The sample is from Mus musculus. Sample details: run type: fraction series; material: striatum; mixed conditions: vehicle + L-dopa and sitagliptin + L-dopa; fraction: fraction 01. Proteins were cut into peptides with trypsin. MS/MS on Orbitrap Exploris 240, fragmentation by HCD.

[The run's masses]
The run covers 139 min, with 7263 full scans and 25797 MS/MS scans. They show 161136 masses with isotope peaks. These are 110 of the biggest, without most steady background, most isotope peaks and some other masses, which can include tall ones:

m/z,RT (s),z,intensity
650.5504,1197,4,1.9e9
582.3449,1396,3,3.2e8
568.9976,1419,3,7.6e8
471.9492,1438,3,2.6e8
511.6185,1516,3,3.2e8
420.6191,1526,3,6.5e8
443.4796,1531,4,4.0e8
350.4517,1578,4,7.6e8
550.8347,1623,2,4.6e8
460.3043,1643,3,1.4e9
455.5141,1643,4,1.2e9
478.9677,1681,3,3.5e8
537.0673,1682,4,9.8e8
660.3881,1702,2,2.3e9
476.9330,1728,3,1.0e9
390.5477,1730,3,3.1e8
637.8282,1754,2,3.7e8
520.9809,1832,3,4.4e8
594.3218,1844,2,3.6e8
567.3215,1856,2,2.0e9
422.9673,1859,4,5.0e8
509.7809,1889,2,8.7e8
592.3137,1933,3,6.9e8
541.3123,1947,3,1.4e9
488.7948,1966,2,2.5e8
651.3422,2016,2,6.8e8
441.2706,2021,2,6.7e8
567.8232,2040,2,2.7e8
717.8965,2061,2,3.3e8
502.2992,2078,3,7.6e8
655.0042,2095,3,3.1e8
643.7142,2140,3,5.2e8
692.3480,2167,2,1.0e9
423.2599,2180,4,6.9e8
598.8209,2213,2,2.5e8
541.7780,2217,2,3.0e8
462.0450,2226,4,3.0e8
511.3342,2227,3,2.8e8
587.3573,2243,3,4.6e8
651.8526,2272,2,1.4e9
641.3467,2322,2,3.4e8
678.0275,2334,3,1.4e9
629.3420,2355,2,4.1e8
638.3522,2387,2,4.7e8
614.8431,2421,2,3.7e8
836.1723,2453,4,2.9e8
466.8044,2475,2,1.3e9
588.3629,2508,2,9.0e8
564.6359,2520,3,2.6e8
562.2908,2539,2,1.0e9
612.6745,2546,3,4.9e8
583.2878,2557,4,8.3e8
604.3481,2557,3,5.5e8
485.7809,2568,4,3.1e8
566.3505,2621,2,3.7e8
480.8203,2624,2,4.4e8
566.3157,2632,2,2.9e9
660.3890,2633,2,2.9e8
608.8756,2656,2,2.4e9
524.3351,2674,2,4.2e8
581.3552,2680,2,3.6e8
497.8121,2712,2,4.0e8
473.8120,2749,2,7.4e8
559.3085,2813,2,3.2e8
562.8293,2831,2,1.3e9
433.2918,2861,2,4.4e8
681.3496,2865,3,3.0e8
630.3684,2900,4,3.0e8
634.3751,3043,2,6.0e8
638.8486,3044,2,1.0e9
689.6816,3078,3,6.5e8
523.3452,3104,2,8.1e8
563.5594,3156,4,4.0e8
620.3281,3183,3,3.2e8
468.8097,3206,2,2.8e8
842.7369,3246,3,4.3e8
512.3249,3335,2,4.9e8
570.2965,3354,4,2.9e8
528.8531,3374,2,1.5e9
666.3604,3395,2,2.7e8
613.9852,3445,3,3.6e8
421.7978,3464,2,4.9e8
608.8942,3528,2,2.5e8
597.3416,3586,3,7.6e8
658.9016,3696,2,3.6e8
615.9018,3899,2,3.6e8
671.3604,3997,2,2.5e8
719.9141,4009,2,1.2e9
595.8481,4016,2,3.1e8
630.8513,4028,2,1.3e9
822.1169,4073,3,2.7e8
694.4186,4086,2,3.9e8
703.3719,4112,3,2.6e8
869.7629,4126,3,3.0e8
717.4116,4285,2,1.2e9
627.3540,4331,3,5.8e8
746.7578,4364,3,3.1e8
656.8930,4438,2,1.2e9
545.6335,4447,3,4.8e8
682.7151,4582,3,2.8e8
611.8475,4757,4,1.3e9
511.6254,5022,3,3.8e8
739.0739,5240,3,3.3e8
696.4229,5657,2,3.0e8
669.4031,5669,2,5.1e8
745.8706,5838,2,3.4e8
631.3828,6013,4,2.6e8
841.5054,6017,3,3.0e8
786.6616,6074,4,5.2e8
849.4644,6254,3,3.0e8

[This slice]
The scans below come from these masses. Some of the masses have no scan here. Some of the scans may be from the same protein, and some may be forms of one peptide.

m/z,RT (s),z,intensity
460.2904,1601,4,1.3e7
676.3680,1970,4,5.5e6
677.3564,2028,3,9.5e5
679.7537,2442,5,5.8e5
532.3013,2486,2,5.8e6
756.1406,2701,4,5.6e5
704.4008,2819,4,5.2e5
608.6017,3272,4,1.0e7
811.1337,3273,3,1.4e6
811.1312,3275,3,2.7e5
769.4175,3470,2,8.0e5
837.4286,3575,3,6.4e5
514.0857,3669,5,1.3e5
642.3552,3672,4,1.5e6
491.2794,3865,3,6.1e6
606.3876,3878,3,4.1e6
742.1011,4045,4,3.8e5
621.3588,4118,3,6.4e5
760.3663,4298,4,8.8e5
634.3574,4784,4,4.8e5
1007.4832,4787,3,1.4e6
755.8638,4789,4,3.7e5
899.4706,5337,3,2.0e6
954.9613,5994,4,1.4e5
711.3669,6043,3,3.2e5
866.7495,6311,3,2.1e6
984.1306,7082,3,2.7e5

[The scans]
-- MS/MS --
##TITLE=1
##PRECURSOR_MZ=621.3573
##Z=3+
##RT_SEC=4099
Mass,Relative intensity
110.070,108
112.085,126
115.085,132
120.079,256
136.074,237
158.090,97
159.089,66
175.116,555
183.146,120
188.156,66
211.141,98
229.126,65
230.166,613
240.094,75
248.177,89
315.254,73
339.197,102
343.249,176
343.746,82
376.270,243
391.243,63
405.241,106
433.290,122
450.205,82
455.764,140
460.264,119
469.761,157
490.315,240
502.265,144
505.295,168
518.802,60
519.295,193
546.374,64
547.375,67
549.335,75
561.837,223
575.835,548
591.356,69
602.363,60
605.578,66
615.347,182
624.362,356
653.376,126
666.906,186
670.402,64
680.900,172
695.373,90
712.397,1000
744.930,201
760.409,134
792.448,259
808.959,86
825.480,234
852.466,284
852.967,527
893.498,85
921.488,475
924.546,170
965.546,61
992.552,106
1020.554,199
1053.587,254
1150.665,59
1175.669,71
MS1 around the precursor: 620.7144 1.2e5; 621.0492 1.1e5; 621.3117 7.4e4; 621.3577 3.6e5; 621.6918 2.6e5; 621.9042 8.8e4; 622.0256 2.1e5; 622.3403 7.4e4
Likeliest peptide: (+229.16)-IFYREVLPIQQAR
Conf.: confident, 99%
Assignments:
112.085,immonium R-NH3
120.079,immonium F
136.074,immonium Y
158.090,y1-NH3
175.116,y1
183.146,int LP-CO
211.141,int LP
229.126,y2-NH3
230.166,cleaved tag
315.254,a1
339.197,int PIQ
343.249,b1
405.241,b4^2+
469.761,b5^2+
490.315,b2
502.265,y4
519.295,b6^2+
575.835,b7^2+
615.347,y5
624.362,b8^2+
653.376,b3
680.900,b9^2+
695.373,y6-NH3
712.397,y6
744.930,b10^2+
760.409,y12^2+
792.448,b4-NH3
808.959,b11^2+
825.480,y7
921.488,b5-NH3
924.546,y8
1020.554,b6-NH3
1053.587,y9
1150.665,b7

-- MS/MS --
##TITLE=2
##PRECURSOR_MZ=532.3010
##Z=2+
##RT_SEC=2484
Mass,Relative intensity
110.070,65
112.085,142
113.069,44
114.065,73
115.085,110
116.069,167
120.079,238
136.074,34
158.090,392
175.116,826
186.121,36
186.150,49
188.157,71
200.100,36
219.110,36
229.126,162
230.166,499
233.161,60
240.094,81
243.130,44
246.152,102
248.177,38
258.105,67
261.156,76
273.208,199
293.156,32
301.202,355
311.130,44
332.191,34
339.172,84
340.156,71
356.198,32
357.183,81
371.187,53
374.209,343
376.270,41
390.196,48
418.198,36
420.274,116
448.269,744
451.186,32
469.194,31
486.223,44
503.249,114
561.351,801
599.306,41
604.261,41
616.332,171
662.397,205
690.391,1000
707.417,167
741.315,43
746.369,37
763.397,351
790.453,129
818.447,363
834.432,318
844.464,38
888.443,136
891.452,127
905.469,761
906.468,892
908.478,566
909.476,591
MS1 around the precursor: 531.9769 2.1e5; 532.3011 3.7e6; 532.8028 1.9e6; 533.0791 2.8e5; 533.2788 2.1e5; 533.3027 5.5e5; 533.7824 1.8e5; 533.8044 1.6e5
Likeliest peptide: (+229.16)-AFLEQAR
Conf.: confident, 99%
Assignments:
112.085,immonium R-NH3
120.079,immonium F
158.090,y1-NH3
175.116,y1
200.100,int QA
229.126,y2-NH3
230.166,cleaved tag
233.161,int FL-CO
240.094,int EQ-H2O
243.130,int LE
246.152,y2
258.105,int EQ
261.156,int FL
273.208,a1
301.202,b1
356.198,y3-H2O
357.183,y3-NH3
371.187,int LEQ
374.209,y3
390.196,int FLE
420.274,a2
448.269,b2
486.223,y4-NH3
503.249,y4
561.351,b3
599.306,y5-NH3
616.332,y5
662.397,a4
690.391,b4
746.369,y6-NH3
763.397,y6
790.453,a5
818.447,b5

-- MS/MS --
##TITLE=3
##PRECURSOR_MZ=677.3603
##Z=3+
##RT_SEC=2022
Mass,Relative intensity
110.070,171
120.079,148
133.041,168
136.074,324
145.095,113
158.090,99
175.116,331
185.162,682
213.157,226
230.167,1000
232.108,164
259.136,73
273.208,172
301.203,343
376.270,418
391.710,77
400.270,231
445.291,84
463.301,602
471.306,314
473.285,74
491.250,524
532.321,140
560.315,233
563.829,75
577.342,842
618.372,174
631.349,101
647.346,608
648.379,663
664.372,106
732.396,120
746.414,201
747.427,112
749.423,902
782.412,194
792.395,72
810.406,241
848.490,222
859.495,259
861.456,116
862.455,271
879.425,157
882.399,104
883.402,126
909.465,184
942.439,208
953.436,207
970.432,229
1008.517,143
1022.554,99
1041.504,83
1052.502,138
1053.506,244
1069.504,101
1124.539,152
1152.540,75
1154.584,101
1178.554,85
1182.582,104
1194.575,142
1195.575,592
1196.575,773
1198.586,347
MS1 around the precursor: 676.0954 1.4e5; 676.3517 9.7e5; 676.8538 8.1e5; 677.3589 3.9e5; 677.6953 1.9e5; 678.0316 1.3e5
Likeliest peptide: IVSSK(+229.16)DYC(+57.02)VTANSK(+229.16)
Conf.: confident, 99%
Assignments:
133.041,immonium C(cam)
136.074,immonium Y
185.162,a2
213.157,b2
230.167,cleaved tag
376.270,y1
445.291,y2-H2O
463.301,y2
532.321,int SSK(+229.16)
560.315,y3-NH3
577.342,y3
631.349,y4-NH3
647.346,int SSK(+229.16)D
648.379,y4
732.396,y5-NH3
749.423,y5
848.490,y6
859.495,b6
909.465,y12^2+
1008.517,y7
1022.554,b7
1154.584,a8
1182.582,b8

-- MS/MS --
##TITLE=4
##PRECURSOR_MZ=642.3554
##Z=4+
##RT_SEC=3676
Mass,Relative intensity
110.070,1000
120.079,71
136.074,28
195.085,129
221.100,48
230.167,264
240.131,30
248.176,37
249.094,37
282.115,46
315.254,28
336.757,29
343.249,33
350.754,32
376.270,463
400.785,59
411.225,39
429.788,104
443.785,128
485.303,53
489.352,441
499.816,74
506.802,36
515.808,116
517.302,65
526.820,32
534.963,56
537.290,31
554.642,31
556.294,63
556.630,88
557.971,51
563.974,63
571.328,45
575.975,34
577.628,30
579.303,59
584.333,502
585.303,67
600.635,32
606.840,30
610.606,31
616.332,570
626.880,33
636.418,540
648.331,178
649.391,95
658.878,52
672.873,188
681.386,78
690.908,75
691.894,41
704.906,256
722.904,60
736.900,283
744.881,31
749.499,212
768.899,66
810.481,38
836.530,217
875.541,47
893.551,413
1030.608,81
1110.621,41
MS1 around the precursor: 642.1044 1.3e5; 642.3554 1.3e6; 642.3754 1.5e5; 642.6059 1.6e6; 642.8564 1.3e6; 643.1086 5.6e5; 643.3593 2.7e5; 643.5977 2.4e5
Likeliest peptide: (+229.16)-LK(+229.16)GEM(+15.99)M(+15.99)DLQHGSLFLK(+229.16)
Conf.: confident, 99%
Assignments:
110.070,immonium H
120.079,immonium F
195.085,int HG
230.167,cleaved tag
282.115,int HGS
315.254,a1
343.249,b1
350.754,b2^2+
376.270,y1
443.785,b4^2+
489.352,y2
506.802,y7-H2O^2+
515.808,y7^2+
517.302,b5^2+
571.328,y8-NH3^2+
577.628,b11^3+
636.418,y3
648.331,b7^2+
749.499,y4
768.899,b9^2+
836.530,y5
875.541,y6-H2O
893.551,y6
1030.608,y7

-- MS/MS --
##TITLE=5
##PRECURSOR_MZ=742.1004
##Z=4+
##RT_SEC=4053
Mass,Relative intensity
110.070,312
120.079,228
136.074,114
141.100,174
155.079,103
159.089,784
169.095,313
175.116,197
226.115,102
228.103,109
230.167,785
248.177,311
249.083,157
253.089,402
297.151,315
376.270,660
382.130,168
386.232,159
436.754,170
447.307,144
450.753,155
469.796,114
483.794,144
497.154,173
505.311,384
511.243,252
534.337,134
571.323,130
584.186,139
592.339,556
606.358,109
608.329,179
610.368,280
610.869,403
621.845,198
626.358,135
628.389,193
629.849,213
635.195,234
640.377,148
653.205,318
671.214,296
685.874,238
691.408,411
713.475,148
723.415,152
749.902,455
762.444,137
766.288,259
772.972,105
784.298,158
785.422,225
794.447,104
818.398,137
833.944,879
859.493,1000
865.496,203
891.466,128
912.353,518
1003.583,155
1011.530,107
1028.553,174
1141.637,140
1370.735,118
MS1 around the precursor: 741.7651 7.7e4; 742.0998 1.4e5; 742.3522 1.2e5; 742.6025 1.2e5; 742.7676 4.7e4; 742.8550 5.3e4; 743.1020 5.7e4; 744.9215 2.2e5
Likeliest peptide: DHEDSSLQWSNPAQQTLYFGEK(+229.16)R
Conf.: confident, 99%
Assignments:
110.070,immonium H
120.079,immonium F
136.074,immonium Y
141.100,int PA-CO
159.089,immonium W
169.095,int PA
175.116,y1
230.167,cleaved tag
249.083,b4^2+
253.089,b2
297.151,int PAQ
382.130,b3
497.154,b4
571.323,y7^2+
584.186,b5
621.845,y8^2+
653.205,b6-H2O
671.214,b6
685.874,y9^2+
749.902,y10^2+
766.288,b7-H2O
784.298,b7
785.422,y11^2+
833.944,y12^2+
865.496,y5
912.353,b8
1011.530,y6-NH3
1028.553,y6
1141.637,y7
1370.735,y9

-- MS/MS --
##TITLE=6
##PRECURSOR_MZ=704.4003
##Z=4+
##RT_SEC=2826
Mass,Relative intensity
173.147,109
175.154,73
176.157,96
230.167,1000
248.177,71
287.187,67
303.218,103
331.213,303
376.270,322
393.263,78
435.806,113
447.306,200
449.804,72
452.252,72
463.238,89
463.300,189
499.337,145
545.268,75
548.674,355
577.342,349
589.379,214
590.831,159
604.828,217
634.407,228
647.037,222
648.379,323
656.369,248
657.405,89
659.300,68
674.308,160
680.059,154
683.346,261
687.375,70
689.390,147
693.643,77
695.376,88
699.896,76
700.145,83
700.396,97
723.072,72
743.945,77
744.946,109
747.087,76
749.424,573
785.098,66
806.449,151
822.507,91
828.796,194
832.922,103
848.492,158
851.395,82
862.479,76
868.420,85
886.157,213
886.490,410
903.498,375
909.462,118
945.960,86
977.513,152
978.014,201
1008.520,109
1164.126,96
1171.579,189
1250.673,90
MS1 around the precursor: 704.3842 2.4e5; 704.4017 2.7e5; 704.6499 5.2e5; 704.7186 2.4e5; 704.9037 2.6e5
Compared with scan 3, the neutral mass is about 784.51 Da heavier. The peaks in common include that scan's y1, y2, y3, y4, y5, y6, y7 and y12^2+.
Likeliest peptide: (+229.16)-TPK(+229.16)IVSSK(+229.16)DYC(+57.02)VTANSK(+229.16)
Conf.: confident, 99%
Assignments:
230.167,cleaved tag
303.218,a1
331.213,b1
376.270,y1
393.263,b3^2+
449.804,b4^2+
463.300,y2
499.337,b5^2+
548.674,b9^3+
577.342,y3
648.379,y4
656.369,b11^3+
689.390,b12^3+
699.896,precursor-H2O^4+
700.145,precursor-NH3^4+
700.396,precursor-NH3^4+ isotope
723.072,b13^3+
749.424,y5
822.507,b9^2+
828.796,y16^3+
848.492,y6
909.462,y12^2+
1008.520,y7
1171.579,y8

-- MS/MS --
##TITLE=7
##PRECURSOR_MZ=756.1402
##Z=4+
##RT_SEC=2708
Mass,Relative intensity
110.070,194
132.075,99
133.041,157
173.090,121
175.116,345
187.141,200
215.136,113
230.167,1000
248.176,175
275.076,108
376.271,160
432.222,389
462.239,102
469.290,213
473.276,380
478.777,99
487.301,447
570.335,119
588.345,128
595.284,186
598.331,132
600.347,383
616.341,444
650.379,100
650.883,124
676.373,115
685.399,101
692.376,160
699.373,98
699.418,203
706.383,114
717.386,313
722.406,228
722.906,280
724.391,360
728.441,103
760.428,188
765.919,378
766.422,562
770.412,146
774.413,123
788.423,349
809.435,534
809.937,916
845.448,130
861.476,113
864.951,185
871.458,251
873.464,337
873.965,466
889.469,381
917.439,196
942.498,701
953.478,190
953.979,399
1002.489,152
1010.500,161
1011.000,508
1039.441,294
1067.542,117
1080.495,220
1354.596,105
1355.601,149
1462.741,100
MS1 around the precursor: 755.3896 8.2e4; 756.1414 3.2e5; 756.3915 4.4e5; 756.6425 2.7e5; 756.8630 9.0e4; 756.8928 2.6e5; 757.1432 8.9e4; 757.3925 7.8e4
Likeliest peptide: EK(+229.16)ETATLNC(+57.02)QSSGSK(+229.16)PAAQLTWR
Conf.: confident, 99%
Assignments:
133.041,immonium C(cam)
175.116,y1
230.167,cleaved tag
462.239,y3
469.290,b2-H2O
487.301,b2
588.345,a3
598.331,b3-H2O
616.341,b3
650.379,y9^2+
650.883,y9^2+ isotope
699.373,b4-H2O
717.386,b4
722.406,y11^2+
722.906,y11^2+ isotope
760.428,a5
765.919,y12^2+
766.422,y12^2+ isotope
770.412,b5-H2O
774.413,y6
788.423,b5
809.435,y13^2+
809.937,y13^2+ isotope
845.448,y7
861.476,a6
864.951,y14-NH3^2+
871.458,b6-H2O
873.464,y14^2+
873.965,y14^2+ isotope
889.469,b6
942.498,y8
953.478,y15^2+
953.979,y15^2+ isotope
1010.500,y16^2+

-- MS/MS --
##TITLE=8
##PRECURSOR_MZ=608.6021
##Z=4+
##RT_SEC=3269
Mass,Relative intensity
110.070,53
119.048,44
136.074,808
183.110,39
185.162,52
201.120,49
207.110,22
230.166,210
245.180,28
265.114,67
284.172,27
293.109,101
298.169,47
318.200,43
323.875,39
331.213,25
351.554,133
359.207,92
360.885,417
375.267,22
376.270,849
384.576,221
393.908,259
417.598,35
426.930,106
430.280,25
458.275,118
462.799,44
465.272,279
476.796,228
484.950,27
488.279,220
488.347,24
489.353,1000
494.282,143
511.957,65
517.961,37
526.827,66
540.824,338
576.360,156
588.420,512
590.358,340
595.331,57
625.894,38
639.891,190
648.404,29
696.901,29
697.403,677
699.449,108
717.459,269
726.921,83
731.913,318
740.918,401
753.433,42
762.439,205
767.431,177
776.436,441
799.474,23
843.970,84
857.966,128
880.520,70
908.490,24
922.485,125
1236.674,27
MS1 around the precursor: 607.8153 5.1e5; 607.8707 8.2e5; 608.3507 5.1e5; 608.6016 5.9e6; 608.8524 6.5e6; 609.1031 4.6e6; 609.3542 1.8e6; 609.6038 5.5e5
Likeliest peptide: (+229.16)-EVHK(+229.16)QVVDSAYEVIK(+229.16)
Conf.: confident, 99%
Assignments:
110.070,immonium H
136.074,immonium Y
230.166,cleaved tag
245.180,y2^2+
265.114,int YE-CO
293.109,int YE
298.169,b3^2+
318.200,b4^3+
331.213,a1
359.207,b1
360.885,b5^3+
376.270,y1
393.908,b6^3+
426.930,b7^3+
430.280,a2
458.275,b2
465.272,b8^3+
476.796,b4^2+
489.353,y2
494.282,b9^3+
517.961,b10^3+
540.824,b5^2+
588.420,y3
590.358,b6^2+
595.331,b3
639.891,b7^2+
697.403,b8^2+
699.449,y4-H2O
717.459,y4
731.913,b9-H2O^2+
740.918,b9^2+
767.431,b10-H2O^2+
776.436,b10^2+
857.966,b11^2+
880.520,y5
922.485,b12^2+

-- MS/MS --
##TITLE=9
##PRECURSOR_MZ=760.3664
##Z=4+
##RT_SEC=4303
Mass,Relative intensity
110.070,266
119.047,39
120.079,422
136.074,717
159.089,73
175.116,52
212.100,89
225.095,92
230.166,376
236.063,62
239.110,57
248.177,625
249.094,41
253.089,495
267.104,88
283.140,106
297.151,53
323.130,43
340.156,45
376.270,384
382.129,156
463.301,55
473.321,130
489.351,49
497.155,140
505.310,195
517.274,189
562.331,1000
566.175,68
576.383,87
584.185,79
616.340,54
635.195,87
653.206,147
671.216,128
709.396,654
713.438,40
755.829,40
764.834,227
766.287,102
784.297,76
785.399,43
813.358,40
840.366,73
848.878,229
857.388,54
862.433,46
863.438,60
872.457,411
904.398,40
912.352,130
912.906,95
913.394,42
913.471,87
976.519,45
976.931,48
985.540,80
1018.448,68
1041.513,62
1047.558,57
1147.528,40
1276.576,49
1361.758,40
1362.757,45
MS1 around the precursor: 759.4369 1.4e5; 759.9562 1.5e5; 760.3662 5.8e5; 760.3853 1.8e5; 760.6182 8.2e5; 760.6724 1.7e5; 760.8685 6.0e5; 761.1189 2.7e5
Likeliest peptide: (+229.16)-DHEDSSLQWSNPAQQTLYFGEK(+229.16)
Conf.: probable, 90%
Assignments:
110.070,immonium H
120.079,immonium F
136.074,immonium Y
159.089,immonium W
212.100,int NP
230.166,cleaved tag
239.110,int HE-CO
249.094,int HE-H2O
267.104,int HE
297.151,int PAQ
376.270,y1
382.129,int HED
505.310,y2
562.331,y3
709.396,y4
755.829,b11-H2O^2+
764.834,b11^2+
840.366,b13-NH3^2+
848.878,b13^2+
872.457,y5
904.398,b14-NH3^2+
912.906,b14^2+
976.931,b15^2+
985.540,y6
1018.448,b16-H2O^2+

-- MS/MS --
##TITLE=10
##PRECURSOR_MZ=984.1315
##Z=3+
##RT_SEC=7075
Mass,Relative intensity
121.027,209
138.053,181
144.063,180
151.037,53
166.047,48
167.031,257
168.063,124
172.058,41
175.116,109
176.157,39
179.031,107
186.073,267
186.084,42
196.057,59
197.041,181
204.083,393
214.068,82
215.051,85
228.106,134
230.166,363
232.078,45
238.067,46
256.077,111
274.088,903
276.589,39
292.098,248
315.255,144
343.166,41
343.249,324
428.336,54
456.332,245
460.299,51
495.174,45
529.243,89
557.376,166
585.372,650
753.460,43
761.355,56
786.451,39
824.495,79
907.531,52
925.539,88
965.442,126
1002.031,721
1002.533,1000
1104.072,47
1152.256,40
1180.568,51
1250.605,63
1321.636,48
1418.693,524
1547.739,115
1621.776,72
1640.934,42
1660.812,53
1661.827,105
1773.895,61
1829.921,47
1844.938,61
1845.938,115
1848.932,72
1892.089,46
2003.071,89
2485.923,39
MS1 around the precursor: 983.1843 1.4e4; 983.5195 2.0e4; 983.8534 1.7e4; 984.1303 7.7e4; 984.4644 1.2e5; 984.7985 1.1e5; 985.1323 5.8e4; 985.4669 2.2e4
Likeliest peptide: (+229.16)-LLEPAATLGFSQWGQR, carrying O-linked sugar of composition HexNAc1Hex1NeuAc2 (+947.323 Da) at an undetermined site
Conf.: probable, 90%
Assignments:
138.053,ox HexNAc fragment
144.063,ox HexNAc fragment
168.063,ox HexNAc-2H2O
175.116,y1
186.073,ox HexNAc-H2O
186.084,int GQ
204.083,ox HexNAc
230.166,cleaved tag
274.088,ox NeuAc-H2O
292.098,ox NeuAc
315.255,a1
343.166,y3-NH3
343.249,b1
428.336,a2
456.332,b2
529.243,y4-NH3
557.376,a3
585.372,b3
753.460,b5
761.355,y6
824.495,b6
907.531,b7-H2O
925.539,b7
965.442,y8
1002.031,Y0^2+
1002.533,Y0^2+ isotope
1250.605,y11
1418.693,y13
1547.739,y14
1660.812,y15
1661.827,y15 isotope
2003.071,Y0

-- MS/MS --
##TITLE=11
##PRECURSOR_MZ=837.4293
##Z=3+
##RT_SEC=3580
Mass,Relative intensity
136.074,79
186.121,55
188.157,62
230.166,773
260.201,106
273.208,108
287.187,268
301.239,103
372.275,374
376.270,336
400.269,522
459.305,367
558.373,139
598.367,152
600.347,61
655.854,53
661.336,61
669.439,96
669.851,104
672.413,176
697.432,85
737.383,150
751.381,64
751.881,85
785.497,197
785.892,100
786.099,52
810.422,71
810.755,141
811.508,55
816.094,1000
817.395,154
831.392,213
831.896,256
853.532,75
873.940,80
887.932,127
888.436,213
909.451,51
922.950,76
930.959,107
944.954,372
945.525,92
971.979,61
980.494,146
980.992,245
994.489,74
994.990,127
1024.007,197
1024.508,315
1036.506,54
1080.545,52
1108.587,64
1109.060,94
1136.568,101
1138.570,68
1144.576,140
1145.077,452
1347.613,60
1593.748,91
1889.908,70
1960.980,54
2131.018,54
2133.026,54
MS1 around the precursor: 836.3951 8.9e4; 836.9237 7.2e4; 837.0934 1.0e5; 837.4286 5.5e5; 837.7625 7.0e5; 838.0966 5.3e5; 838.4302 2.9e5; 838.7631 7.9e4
Likeliest peptide: (+229.16)-GLPTVRPC(+57.02)NNYC(+57.02)LNVM(+15.99)K(+229.16)
Conf.: confident, 99%
Assignments:
136.074,immonium Y
230.166,cleaved tag
287.187,b1
372.275,a2
376.270,y1
400.269,b2
459.305,y2-CH4SO
558.373,y3-CH4SO
598.367,b4
661.336,b10-NH3^2+
669.439,a5
669.851,b10^2+
672.413,y4-CH4SO
697.432,b5
751.381,b11^2+
751.881,b11^2+ isotope
785.497,y5-CH4SO
816.094,precursor-CH4SO^3+
831.392,b12^2+
831.896,b12^2+ isotope
853.532,b6
887.932,b13^2+
888.436,b13^2+ isotope
944.954,b14^2+
945.525,y6-CH4SO
994.489,b15^2+
994.990,b15^2+ isotope
1108.587,y7-CH4SO
1593.748,y11-CH4SO

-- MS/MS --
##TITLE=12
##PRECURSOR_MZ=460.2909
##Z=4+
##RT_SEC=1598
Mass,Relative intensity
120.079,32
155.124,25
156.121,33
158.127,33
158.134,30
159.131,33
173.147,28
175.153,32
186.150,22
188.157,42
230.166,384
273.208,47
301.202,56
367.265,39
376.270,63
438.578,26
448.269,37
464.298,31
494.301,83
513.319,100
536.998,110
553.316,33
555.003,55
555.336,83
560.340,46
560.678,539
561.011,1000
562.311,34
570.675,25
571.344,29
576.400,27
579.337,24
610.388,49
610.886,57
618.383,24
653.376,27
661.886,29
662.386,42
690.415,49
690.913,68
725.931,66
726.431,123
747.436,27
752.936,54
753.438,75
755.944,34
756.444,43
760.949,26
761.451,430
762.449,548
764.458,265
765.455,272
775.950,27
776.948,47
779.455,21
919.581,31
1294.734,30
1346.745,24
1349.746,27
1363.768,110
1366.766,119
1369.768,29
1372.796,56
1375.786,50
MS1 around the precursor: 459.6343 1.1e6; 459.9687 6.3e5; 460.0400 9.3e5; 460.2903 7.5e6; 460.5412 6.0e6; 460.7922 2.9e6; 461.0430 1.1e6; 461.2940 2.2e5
Likeliest peptide: (+229.16)-AFNK(+229.16)GEK(+229.16)K(+229.16)
Conf.: probable, 90%
Assignments:
120.079,immonium F
230.166,cleaved tag
273.208,a1
301.202,b1
367.265,y2^2+
376.270,y1
448.269,b2
464.298,y6^3+
513.319,y7^3+
553.316,b6^2+
562.311,b3

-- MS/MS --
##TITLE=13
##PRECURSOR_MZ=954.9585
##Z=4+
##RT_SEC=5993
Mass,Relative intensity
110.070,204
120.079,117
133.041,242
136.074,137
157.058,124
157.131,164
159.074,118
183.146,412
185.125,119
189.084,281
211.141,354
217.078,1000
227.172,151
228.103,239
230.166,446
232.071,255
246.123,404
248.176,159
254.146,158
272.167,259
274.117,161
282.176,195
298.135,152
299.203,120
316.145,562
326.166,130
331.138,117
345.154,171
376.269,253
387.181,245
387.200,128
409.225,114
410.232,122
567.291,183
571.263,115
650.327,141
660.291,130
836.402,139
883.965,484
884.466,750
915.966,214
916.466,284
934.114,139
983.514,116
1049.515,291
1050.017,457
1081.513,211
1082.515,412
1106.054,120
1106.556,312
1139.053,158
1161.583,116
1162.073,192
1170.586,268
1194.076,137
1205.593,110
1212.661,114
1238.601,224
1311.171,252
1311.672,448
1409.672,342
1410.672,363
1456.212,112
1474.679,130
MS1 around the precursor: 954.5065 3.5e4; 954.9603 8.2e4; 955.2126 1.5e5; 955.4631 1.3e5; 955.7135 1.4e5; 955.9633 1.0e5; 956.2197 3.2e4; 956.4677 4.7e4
Likeliest peptide: SEVAC(+57.02)LLASSDPLAQISEDK(+229.16)PYAELWM(+15.99)GTHPR
Conf.: probable, 85%
Could also be: SEVAC(+57.02)LLASSDPLAQISEDK(+229.16)PYAELW(+15.99)MGTHPR - unlikely, 5%
Assignments (best match):
110.070,immonium H
133.041,immonium C(cam)
136.074,immonium Y
189.084,a2
217.078,b2
230.166,cleaved tag
272.167,y2
282.176,int PLA
298.135,b3-H2O
316.145,b3
326.166,int DPL
331.138,int VAC(+57.02)
345.154,int AC(+57.02)L
387.181,b4
387.200,int C(+57.02)LL
409.225,y3
410.232,int PLAQ
567.291,y5
650.327,y6-CH4SO
660.291,b6
836.402,y7-CH4SO
883.965,y13-CH4SO^2+
884.466,y13-CH4SO^2+ isotope
915.966,y13^2+
916.466,y13^2+ isotope
1049.515,y16-CH4SO^2+
1050.017,y16-CH4SO^2+ isotope
1081.513,y16^2+
1409.672,y12-CH4SO
1410.672,y12-CH4SO isotope

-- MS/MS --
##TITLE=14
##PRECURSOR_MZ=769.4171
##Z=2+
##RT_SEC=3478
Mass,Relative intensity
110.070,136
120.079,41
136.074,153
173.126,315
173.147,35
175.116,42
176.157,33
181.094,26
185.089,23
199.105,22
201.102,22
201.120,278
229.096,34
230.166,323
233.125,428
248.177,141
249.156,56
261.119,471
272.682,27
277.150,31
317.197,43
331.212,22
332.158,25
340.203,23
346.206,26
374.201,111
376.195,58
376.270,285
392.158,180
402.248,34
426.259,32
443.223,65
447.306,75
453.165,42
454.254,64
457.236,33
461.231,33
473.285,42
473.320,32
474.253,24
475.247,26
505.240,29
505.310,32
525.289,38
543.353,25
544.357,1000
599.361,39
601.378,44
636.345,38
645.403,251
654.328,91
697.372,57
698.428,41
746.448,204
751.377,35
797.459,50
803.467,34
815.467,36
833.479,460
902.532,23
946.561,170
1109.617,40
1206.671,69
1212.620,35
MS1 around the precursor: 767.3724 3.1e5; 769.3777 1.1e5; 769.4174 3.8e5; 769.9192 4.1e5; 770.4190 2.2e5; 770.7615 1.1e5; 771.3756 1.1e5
Likeliest peptide: TVMPYISTTPAK(+229.16)
Conf.: confident, 99%
Assignments:
136.074,immonium Y
173.126,a2
181.094,int TP-H2O
199.105,int TP
201.102,int MP-CO
201.120,b2
229.096,int MP
230.166,cleaved tag
233.125,int PY-CO
249.156,int YI-CO
261.119,int PY
277.150,int YI
332.158,b3
374.201,int PYI
376.270,y1
392.158,int MPY
447.306,y2
461.231,int PYIS
505.240,int MPYI
544.357,y3
645.403,y4
746.448,y5
815.467,y6-H2O
833.479,y6
946.561,y7
1109.617,y8
1206.671,y9

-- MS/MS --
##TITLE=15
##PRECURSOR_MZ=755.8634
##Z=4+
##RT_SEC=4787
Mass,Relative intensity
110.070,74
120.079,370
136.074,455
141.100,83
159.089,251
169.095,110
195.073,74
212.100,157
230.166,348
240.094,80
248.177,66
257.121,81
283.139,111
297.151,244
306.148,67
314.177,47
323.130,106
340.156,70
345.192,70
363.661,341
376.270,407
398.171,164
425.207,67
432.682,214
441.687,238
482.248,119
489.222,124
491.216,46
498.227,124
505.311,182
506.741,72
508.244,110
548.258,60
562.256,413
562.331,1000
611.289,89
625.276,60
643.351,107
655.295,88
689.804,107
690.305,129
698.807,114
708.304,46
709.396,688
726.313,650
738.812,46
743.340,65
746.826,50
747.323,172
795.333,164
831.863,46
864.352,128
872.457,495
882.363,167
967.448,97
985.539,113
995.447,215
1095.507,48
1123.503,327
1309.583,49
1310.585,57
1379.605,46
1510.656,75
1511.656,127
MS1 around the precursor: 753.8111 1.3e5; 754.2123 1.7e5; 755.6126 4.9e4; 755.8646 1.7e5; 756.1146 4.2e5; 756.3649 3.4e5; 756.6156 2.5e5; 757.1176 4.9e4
Against scan 9, this peptide measures about 18.01 Da lighter. The peaks in common include that scan's y1, y2, y3, y4, y5 and y6.
Likeliest peptide: (+229.16)-DHEDS(-18.01)SLQWSNPAQQTLYFGEK(+229.16)
Conf.: probable, 85%
Could also be: (+229.16)-DHEDSS(-18.01)LQWSNPAQQTLYFGEK(+229.16) - unlikely, 5%
Assignments (best match):
110.070,immonium H
120.079,immonium F
136.074,immonium Y
141.100,int PA-CO
159.089,immonium W
169.095,int PA
212.100,int NP
230.166,cleaved tag
257.121,int QQ
297.151,int PAQ
306.148,b3^2+
345.192,b1
363.661,b4^2+
376.270,y1
398.171,b5^2+
425.207,int PAQQ
432.682,b6-H2O^2+
441.687,b6^2+
482.248,b2
489.222,b7-H2O^2+
498.227,b7^2+
505.311,y2
562.256,b8^2+
562.331,y3
611.289,b3
655.295,b9^2+
689.804,b10-H2O^2+
690.305,b10-H2O^2+ isotope
698.807,b10^2+
708.304,b4-H2O
709.396,y4
726.313,b4
746.826,b11-H2O^2+
747.323,b11-NH3^2+
795.333,b5
864.352,b6-H2O
872.457,y5
882.363,b6
967.448,a7
985.539,y6
995.447,b7
1095.507,a8
1123.503,b8
1309.583,b9
1310.585,b9 isotope
1510.656,b11
1511.656,b11 isotope

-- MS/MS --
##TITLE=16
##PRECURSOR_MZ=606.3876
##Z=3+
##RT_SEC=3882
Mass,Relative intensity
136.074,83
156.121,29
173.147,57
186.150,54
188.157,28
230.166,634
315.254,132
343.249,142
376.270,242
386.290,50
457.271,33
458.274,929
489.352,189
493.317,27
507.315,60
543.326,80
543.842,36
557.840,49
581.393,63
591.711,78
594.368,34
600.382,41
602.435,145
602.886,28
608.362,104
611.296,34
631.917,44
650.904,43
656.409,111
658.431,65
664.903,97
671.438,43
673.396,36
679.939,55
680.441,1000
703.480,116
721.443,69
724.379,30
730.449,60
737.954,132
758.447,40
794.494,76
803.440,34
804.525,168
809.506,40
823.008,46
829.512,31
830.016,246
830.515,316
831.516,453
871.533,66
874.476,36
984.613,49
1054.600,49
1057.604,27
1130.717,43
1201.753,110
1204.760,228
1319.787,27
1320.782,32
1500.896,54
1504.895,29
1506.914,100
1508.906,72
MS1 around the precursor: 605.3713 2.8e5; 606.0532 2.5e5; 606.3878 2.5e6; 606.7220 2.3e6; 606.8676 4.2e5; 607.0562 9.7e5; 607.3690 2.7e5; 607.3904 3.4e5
Likeliest peptide: (+229.16)-LDPTK(+229.16)TTLLK(+229.16)
Conf.: confident, 99%
Assignments:
230.166,cleaved tag
315.254,a1
343.249,b1
376.270,y1
458.274,b2
489.352,y2
507.315,b5^2+
557.840,b6^2+
581.393,y6^2+
600.382,precursor-H2O^3+
602.435,y3
608.362,b7^2+
631.917,y7^2+
664.903,b8^2+
671.438,y8-H2O^2+
680.441,y8^2+
703.480,y4
721.443,b9^2+
737.954,y9^2+
758.447,int PTK(+229.16)TT
804.525,y5
871.533,int PTK(+229.16)TTL

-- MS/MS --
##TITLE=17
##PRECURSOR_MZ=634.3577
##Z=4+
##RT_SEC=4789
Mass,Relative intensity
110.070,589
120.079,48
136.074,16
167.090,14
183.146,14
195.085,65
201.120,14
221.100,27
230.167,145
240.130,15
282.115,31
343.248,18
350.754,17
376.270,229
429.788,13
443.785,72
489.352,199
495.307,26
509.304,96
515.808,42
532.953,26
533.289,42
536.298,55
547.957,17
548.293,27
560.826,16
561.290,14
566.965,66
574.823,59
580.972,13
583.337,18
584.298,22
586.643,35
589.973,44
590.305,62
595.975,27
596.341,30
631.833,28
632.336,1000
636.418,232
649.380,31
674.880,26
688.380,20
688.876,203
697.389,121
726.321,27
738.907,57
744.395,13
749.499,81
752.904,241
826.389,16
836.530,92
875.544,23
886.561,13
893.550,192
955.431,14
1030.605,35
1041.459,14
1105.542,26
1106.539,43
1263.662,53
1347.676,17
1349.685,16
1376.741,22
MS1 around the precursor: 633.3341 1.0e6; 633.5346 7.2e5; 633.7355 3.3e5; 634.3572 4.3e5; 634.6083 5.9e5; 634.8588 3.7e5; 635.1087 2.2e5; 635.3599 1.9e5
Against scan 4, the neutral mass is about 31.99 Da lighter. Recurring here: that scan's y1, y2, y3, y4, y5, y6, y7 and y7^2+. Moved by the same mass, divided by the ion's charge: that scan's b7^2+ to 632.336, b9^2+ to 752.904, b11^3+ to 566.965.
Likeliest peptide: (+229.16)-LK(+229.16)GEMMDLQHGSLFLK(+229.16)
Conf.: confident, 99%
Assignments:
110.070,immonium H
120.079,immonium F
167.090,int HG-CO
195.085,int HG
201.120,int SL
230.167,cleaved tag
282.115,int HGS
343.248,b1
350.754,b2^2+
376.270,y1
443.785,b4^2+
489.352,y2
509.304,b5^2+
515.808,y7^2+
547.957,b10^3+
548.293,b10^3+ isotope
566.965,b11^3+
574.823,b6^2+
595.975,b12^3+
632.336,b7^2+
636.418,y3
688.876,b8^2+
744.395,b9-NH3^2+
749.499,y4
752.904,b9^2+
836.530,y5
875.544,y6-H2O
886.561,b4
893.550,y6
1030.605,y7
1263.662,b7
1376.741,b8

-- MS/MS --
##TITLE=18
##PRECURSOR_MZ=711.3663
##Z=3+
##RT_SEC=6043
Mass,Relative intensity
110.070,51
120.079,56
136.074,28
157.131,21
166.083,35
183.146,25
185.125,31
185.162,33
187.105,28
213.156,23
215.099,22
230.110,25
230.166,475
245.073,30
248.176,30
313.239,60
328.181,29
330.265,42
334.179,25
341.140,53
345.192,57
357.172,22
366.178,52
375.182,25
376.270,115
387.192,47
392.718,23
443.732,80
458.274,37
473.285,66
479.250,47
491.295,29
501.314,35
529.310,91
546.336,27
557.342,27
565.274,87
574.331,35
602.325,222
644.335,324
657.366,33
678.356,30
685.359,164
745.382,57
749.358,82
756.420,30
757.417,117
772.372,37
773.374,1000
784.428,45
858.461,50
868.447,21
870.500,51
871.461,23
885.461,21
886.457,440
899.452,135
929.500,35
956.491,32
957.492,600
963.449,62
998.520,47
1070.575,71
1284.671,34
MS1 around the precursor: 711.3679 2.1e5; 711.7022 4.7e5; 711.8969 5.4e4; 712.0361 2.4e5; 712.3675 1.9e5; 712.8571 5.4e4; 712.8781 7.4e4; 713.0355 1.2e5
Likeliest peptide: (+229.16)-DLADELALVDVM(+15.99)ED(-18.01)K(+229.16)
Conf.: possible, 55%
Could also be: (+229.16)-DLADELALVDVM(+15.99)E(-18.01)DK(+229.16) - unlikely, 35%
Assignments (best match):
157.131,int LA-CO
185.125,int LA
185.162,int LV-CO
187.105,int VD-CO
213.156,int LV
215.099,int VD
230.166,cleaved tag
245.073,int DE
328.181,int LVD
345.192,b1
366.178,y4-H2O^2+
375.182,y4^2+
376.270,y1
458.274,b2
473.285,y2
501.314,a3
529.310,b3
602.325,y3
644.335,b4
685.359,y4-CH4SO
745.382,a5
749.358,y4
773.374,b5
784.428,y5-CH4SO
858.461,a6
868.447,b6-H2O
886.457,b6
899.452,y6-CH4SO
929.500,a7
957.492,b7
963.449,y6
998.520,y7-CH4SO
1070.575,b8
1284.671,b10

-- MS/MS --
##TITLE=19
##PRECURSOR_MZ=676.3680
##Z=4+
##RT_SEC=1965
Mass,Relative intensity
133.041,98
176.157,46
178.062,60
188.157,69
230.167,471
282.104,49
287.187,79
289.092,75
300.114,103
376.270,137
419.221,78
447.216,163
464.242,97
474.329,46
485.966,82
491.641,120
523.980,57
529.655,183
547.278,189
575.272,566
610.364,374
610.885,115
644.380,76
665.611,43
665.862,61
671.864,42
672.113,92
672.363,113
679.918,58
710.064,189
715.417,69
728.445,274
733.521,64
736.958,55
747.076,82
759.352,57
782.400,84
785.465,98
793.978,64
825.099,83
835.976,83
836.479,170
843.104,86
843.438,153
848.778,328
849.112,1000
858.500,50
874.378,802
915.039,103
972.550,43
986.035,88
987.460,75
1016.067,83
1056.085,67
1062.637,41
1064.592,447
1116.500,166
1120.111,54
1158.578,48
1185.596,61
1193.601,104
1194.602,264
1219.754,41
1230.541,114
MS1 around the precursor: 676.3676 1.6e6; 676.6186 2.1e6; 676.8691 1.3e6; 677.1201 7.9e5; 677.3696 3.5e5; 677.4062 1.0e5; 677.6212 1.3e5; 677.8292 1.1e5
Likeliest peptide: (+229.16)-GC(+57.02)QPSDIENPRGSQTIK(+229.16)K(+229.16)
Conf.: confident, 99%
Assignments:
133.041,immonium C(cam)
230.167,cleaved tag
282.104,int PSD-H2O
287.187,b1
289.092,int C(+57.02)Q
300.114,int PSD
376.270,y1
419.221,a2
447.216,b2
474.329,y4^2+
491.641,y9^3+
529.655,y10^3+
547.278,a3
575.272,b3
610.364,y12^3+
671.864,precursor-H2O^4+
672.113,precursor-NH3^4+
672.363,precursor-NH3^4+ isotope
679.918,y8-NH3^2+
710.064,y15^3+
728.445,y9-NH3^2+
733.521,y2
736.958,y9^2+
759.352,b5
785.465,y10-NH3^2+
793.978,y10^2+
858.500,y11^2+
874.378,b6
915.039,y12^2+
972.550,y13^2+
987.460,b7
1016.067,y14^2+
1056.085,y15-NH3^2+
1064.592,y15^2+
1116.500,b8
1120.111,y16-NH3^2+
1219.754,y7
1230.541,b9

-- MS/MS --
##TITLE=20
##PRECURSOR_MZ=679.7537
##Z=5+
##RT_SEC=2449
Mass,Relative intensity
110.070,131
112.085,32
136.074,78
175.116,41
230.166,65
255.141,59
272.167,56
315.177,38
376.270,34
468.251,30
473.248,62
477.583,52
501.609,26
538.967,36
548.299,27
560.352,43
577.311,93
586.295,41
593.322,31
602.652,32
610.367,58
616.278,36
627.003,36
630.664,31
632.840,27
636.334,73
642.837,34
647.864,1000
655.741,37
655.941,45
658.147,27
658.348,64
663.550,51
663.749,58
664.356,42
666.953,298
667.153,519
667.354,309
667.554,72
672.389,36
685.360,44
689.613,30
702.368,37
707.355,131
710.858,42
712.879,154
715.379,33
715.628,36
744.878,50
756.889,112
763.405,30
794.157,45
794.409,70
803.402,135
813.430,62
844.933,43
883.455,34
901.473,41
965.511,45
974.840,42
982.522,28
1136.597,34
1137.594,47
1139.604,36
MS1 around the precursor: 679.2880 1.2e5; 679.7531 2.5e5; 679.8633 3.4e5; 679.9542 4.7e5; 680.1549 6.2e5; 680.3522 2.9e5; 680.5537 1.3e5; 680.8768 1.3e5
Likeliest peptide: (+229.16)-GADRSTSQRIEVLYTPTAM(+15.99)IRPEPAHPR
Conf.: probable, 90%
Assignments:
110.070,immonium H
112.085,immonium R-NH3
136.074,immonium Y
175.116,y1
230.166,cleaved tag
255.141,y2-NH3
272.167,y2
315.177,b4^2+
473.248,b3
477.583,b11^3+
548.299,b13^3+
577.311,y5
586.295,b9-NH3^2+
602.652,b14^3+
636.334,b15^3+
642.837,b10-NH3^2+
666.953,precursor-CH4SO^5+
667.153,precursor-CH4SO^5+ isotope
667.354,precursor-CH4SO^5+ 2nd isotope
667.554,precursor-CH4SO^5+ 3rd isotope
702.368,b17^3+
707.355,b11-NH3^2+
712.879,y13-CH4SO^2+
744.878,y13^2+
756.889,b12-NH3^2+
803.402,y7
813.430,b13-NH3^2+
974.840,y25^3+

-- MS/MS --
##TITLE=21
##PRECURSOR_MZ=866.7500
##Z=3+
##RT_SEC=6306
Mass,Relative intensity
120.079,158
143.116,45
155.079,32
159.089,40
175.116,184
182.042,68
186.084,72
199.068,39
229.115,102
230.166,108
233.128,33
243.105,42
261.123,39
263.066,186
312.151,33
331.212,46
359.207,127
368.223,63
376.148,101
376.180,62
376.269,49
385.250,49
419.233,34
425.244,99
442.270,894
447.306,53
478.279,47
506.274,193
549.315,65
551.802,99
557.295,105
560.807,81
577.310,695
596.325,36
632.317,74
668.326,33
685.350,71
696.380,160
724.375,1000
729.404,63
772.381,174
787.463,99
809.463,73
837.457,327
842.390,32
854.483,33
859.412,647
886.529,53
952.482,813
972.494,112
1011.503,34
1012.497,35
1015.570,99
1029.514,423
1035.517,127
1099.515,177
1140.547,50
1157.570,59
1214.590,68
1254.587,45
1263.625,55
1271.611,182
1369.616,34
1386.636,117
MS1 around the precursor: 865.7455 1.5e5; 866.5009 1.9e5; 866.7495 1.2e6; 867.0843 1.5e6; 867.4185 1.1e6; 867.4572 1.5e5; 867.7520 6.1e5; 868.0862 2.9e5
Likeliest peptide: (+229.16)-EFAFLDM(+15.99)LDGGQGISSQDGPLR
Conf.: confident, 99%
Assignments:
120.079,immonium F
155.079,int GP
175.116,y1
186.084,int GQ
229.115,int LD
230.166,cleaved tag
233.128,int M(+15.99)L-CO
243.105,int GGQ
261.123,int M(+15.99)L
263.066,int DM(+15.99)
331.212,a1
359.207,b1
368.223,y3-NH3
376.148,int LDM(+15.99)
376.180,int FLD
385.250,y3
425.244,y4-NH3
442.270,y4
478.279,a2
506.274,b2
549.315,a3
557.295,y5
577.310,b3
668.326,y6-NH3
685.350,y6
696.380,a4
724.375,b4
772.381,y7
809.463,a5
837.457,b5
842.390,y8-NH3
859.412,y8
952.482,b6
972.494,y9
1011.503,y10-H2O
1012.497,y10-NH3
1029.514,y10
1035.517,b7-CH4SO
1099.515,b7
1140.547,y11-NH3
1157.570,y11
1214.590,y12
1254.587,y13-NH3
1263.625,b9-CH4SO
1271.611,y13
1369.616,y14-NH3
1386.636,y14

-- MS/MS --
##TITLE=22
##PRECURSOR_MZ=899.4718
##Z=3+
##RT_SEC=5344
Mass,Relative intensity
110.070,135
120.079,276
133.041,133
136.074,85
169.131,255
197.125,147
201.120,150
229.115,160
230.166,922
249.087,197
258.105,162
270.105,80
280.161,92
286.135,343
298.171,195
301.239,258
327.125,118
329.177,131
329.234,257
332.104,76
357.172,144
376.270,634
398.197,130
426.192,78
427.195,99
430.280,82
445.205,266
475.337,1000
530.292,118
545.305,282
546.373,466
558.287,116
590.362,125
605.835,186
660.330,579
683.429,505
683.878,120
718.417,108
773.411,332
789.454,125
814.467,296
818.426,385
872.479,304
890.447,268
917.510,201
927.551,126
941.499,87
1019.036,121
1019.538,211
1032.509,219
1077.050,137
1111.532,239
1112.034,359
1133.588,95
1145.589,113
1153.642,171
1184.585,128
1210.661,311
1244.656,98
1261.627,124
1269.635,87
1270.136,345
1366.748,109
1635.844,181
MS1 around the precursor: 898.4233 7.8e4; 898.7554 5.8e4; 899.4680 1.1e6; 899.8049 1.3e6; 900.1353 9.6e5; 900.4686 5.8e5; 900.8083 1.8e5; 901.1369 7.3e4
Likeliest peptide: (+229.16)-VTDDLVC(+57.02)LVYRTDQAQDVK(+229.16)
Conf.: confident, 99%
Assignments:
133.041,immonium C(cam)
136.074,immonium Y
230.166,cleaved tag
301.239,a1
329.234,b1
332.104,int TDD
376.270,y1
430.280,b2
475.337,y2
545.305,b3
558.287,y8-H2O^2+
590.362,y3
660.330,b4
718.417,y4
773.411,b5
789.454,y5
872.479,b6
890.447,b13^2+
917.510,y6
1019.036,y15^2+
1019.538,y15^2+ isotope
1032.509,b7
1111.532,b17^2+
1112.034,b17^2+ isotope
1133.588,y8
1145.589,b8
1184.585,y18^2+
1244.656,b9

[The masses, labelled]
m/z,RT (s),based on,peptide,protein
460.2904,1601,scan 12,(+229.16)-AFNK(+229.16)GEK(+229.16)K(+229.16),Itgb1
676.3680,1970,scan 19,(+229.16)-GC(+57.02)QPSDIENPRGSQTIK(+229.16)K(+229.16),Itgb1
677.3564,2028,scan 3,IVSSK(+229.16)DYC(+57.02)VTANSK(+229.16),Ldha
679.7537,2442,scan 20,(+229.16)-GADRSTSQRIEVLYTPTAM(+15.99)IRPEPAHPR,Cadm3
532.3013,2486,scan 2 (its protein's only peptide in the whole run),(+229.16)-AFLEQAR,Slc27a2 (rests on one peptide)
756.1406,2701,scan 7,EK(+229.16)ETATLNC(+57.02)QSSGSK(+229.16)PAAQLTWR,Cadm3
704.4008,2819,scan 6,(+229.16)-TPK(+229.16)IVSSK(+229.16)DYC(+57.02)VTANSK(+229.16),Ldha
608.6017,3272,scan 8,(+229.16)-EVHK(+229.16)QVVDSAYEVIK(+229.16),Ldha
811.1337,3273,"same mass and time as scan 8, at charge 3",(+229.16)-EVHK(+229.16)QVVDSAYEVIK(+229.16),Ldha
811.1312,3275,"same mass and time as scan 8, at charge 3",(+229.16)-EVHK(+229.16)QVVDSAYEVIK(+229.16),Ldha
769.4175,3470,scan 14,TVMPYISTTPAK(+229.16),Itgb1
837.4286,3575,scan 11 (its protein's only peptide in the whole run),(+229.16)-GLPTVRPC(+57.02)NNYC(+57.02)LNVM(+15.99)K(+229.16),Gpc6 (rests on one peptide)
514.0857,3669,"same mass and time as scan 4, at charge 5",(+229.16)-LK(+229.16)GEM(+15.99)M(+15.99)DLQHGSLFLK(+229.16),Ldha
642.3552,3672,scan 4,(+229.16)-LK(+229.16)GEM(+15.99)M(+15.99)DLQHGSLFLK(+229.16),Ldha
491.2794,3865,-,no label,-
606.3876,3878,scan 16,(+229.16)-LDPTK(+229.16)TTLLK(+229.16),Ndrg1
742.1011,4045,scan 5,DHEDSSLQWSNPAQQTLYFGEK(+229.16)R,Cadm3
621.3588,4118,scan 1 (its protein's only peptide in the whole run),(+229.16)-IFYREVLPIQQAR,Abhd14a (rests on one peptide)
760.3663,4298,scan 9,(+229.16)-DHEDSSLQWSNPAQQTLYFGEK(+229.16),Cadm3
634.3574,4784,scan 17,(+229.16)-LK(+229.16)GEMMDLQHGSLFLK(+229.16),Ldha
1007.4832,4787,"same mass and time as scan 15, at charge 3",(+229.16)-DHEDS(-18.01)SLQWSNPAQQTLYFGEK(+229.16) (site uncertain),Cadm3
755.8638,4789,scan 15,(+229.16)-DHEDS(-18.01)SLQWSNPAQQTLYFGEK(+229.16) (site uncertain),Cadm3
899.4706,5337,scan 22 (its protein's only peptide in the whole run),(+229.16)-VTDDLVC(+57.02)LVYRTDQAQDVK(+229.16),Srp9 (rests on one peptide)
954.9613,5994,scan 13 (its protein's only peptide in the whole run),SEVAC(+57.02)LLASSDPLAQISEDK(+229.16)PYAELWM(+15.99)GTHPR (site uncertain),Mpi (rests on one peptide)
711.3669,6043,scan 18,(+229.16)-DLADELALVDVM(+15.99)ED(-18.01)K(+229.16) (site uncertain),Ldha
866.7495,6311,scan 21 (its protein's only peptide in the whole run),(+229.16)-EFAFLDM(+15.99)LDGGQGISSQDGPLR,Gsdme (rests on one peptide)
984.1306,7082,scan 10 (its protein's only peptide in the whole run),"(+229.16)-LLEPAATLGFSQWGQR and O-linked sugar of composition HexNAc1Hex1NeuAc2 (+947.323 Da), position not fixed by the fragments",Npdc1 (rests on one peptide)

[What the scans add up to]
- Scans 3, 4, 6, 8, 17 and 18: 5 peptides of L-lactate dehydrogenase A chain (Ldha, P06151). These scans cover residues 43-90 and 229-243 of its 332 residues.
- Scans 5, 7, 9, 15 and 20: 4 peptides of Cell adhesion molecule 3 (Cadm3, Q99N28). These scans cover residues 52-74, 142-164 and 216-243 of its 396 residues.
- Scans 12, 14 and 19: 3 peptides of Integrin beta-1 (Itgb1, P09055). These scans cover residues 74-91, 191-202 and 651-658 of its 798 residues.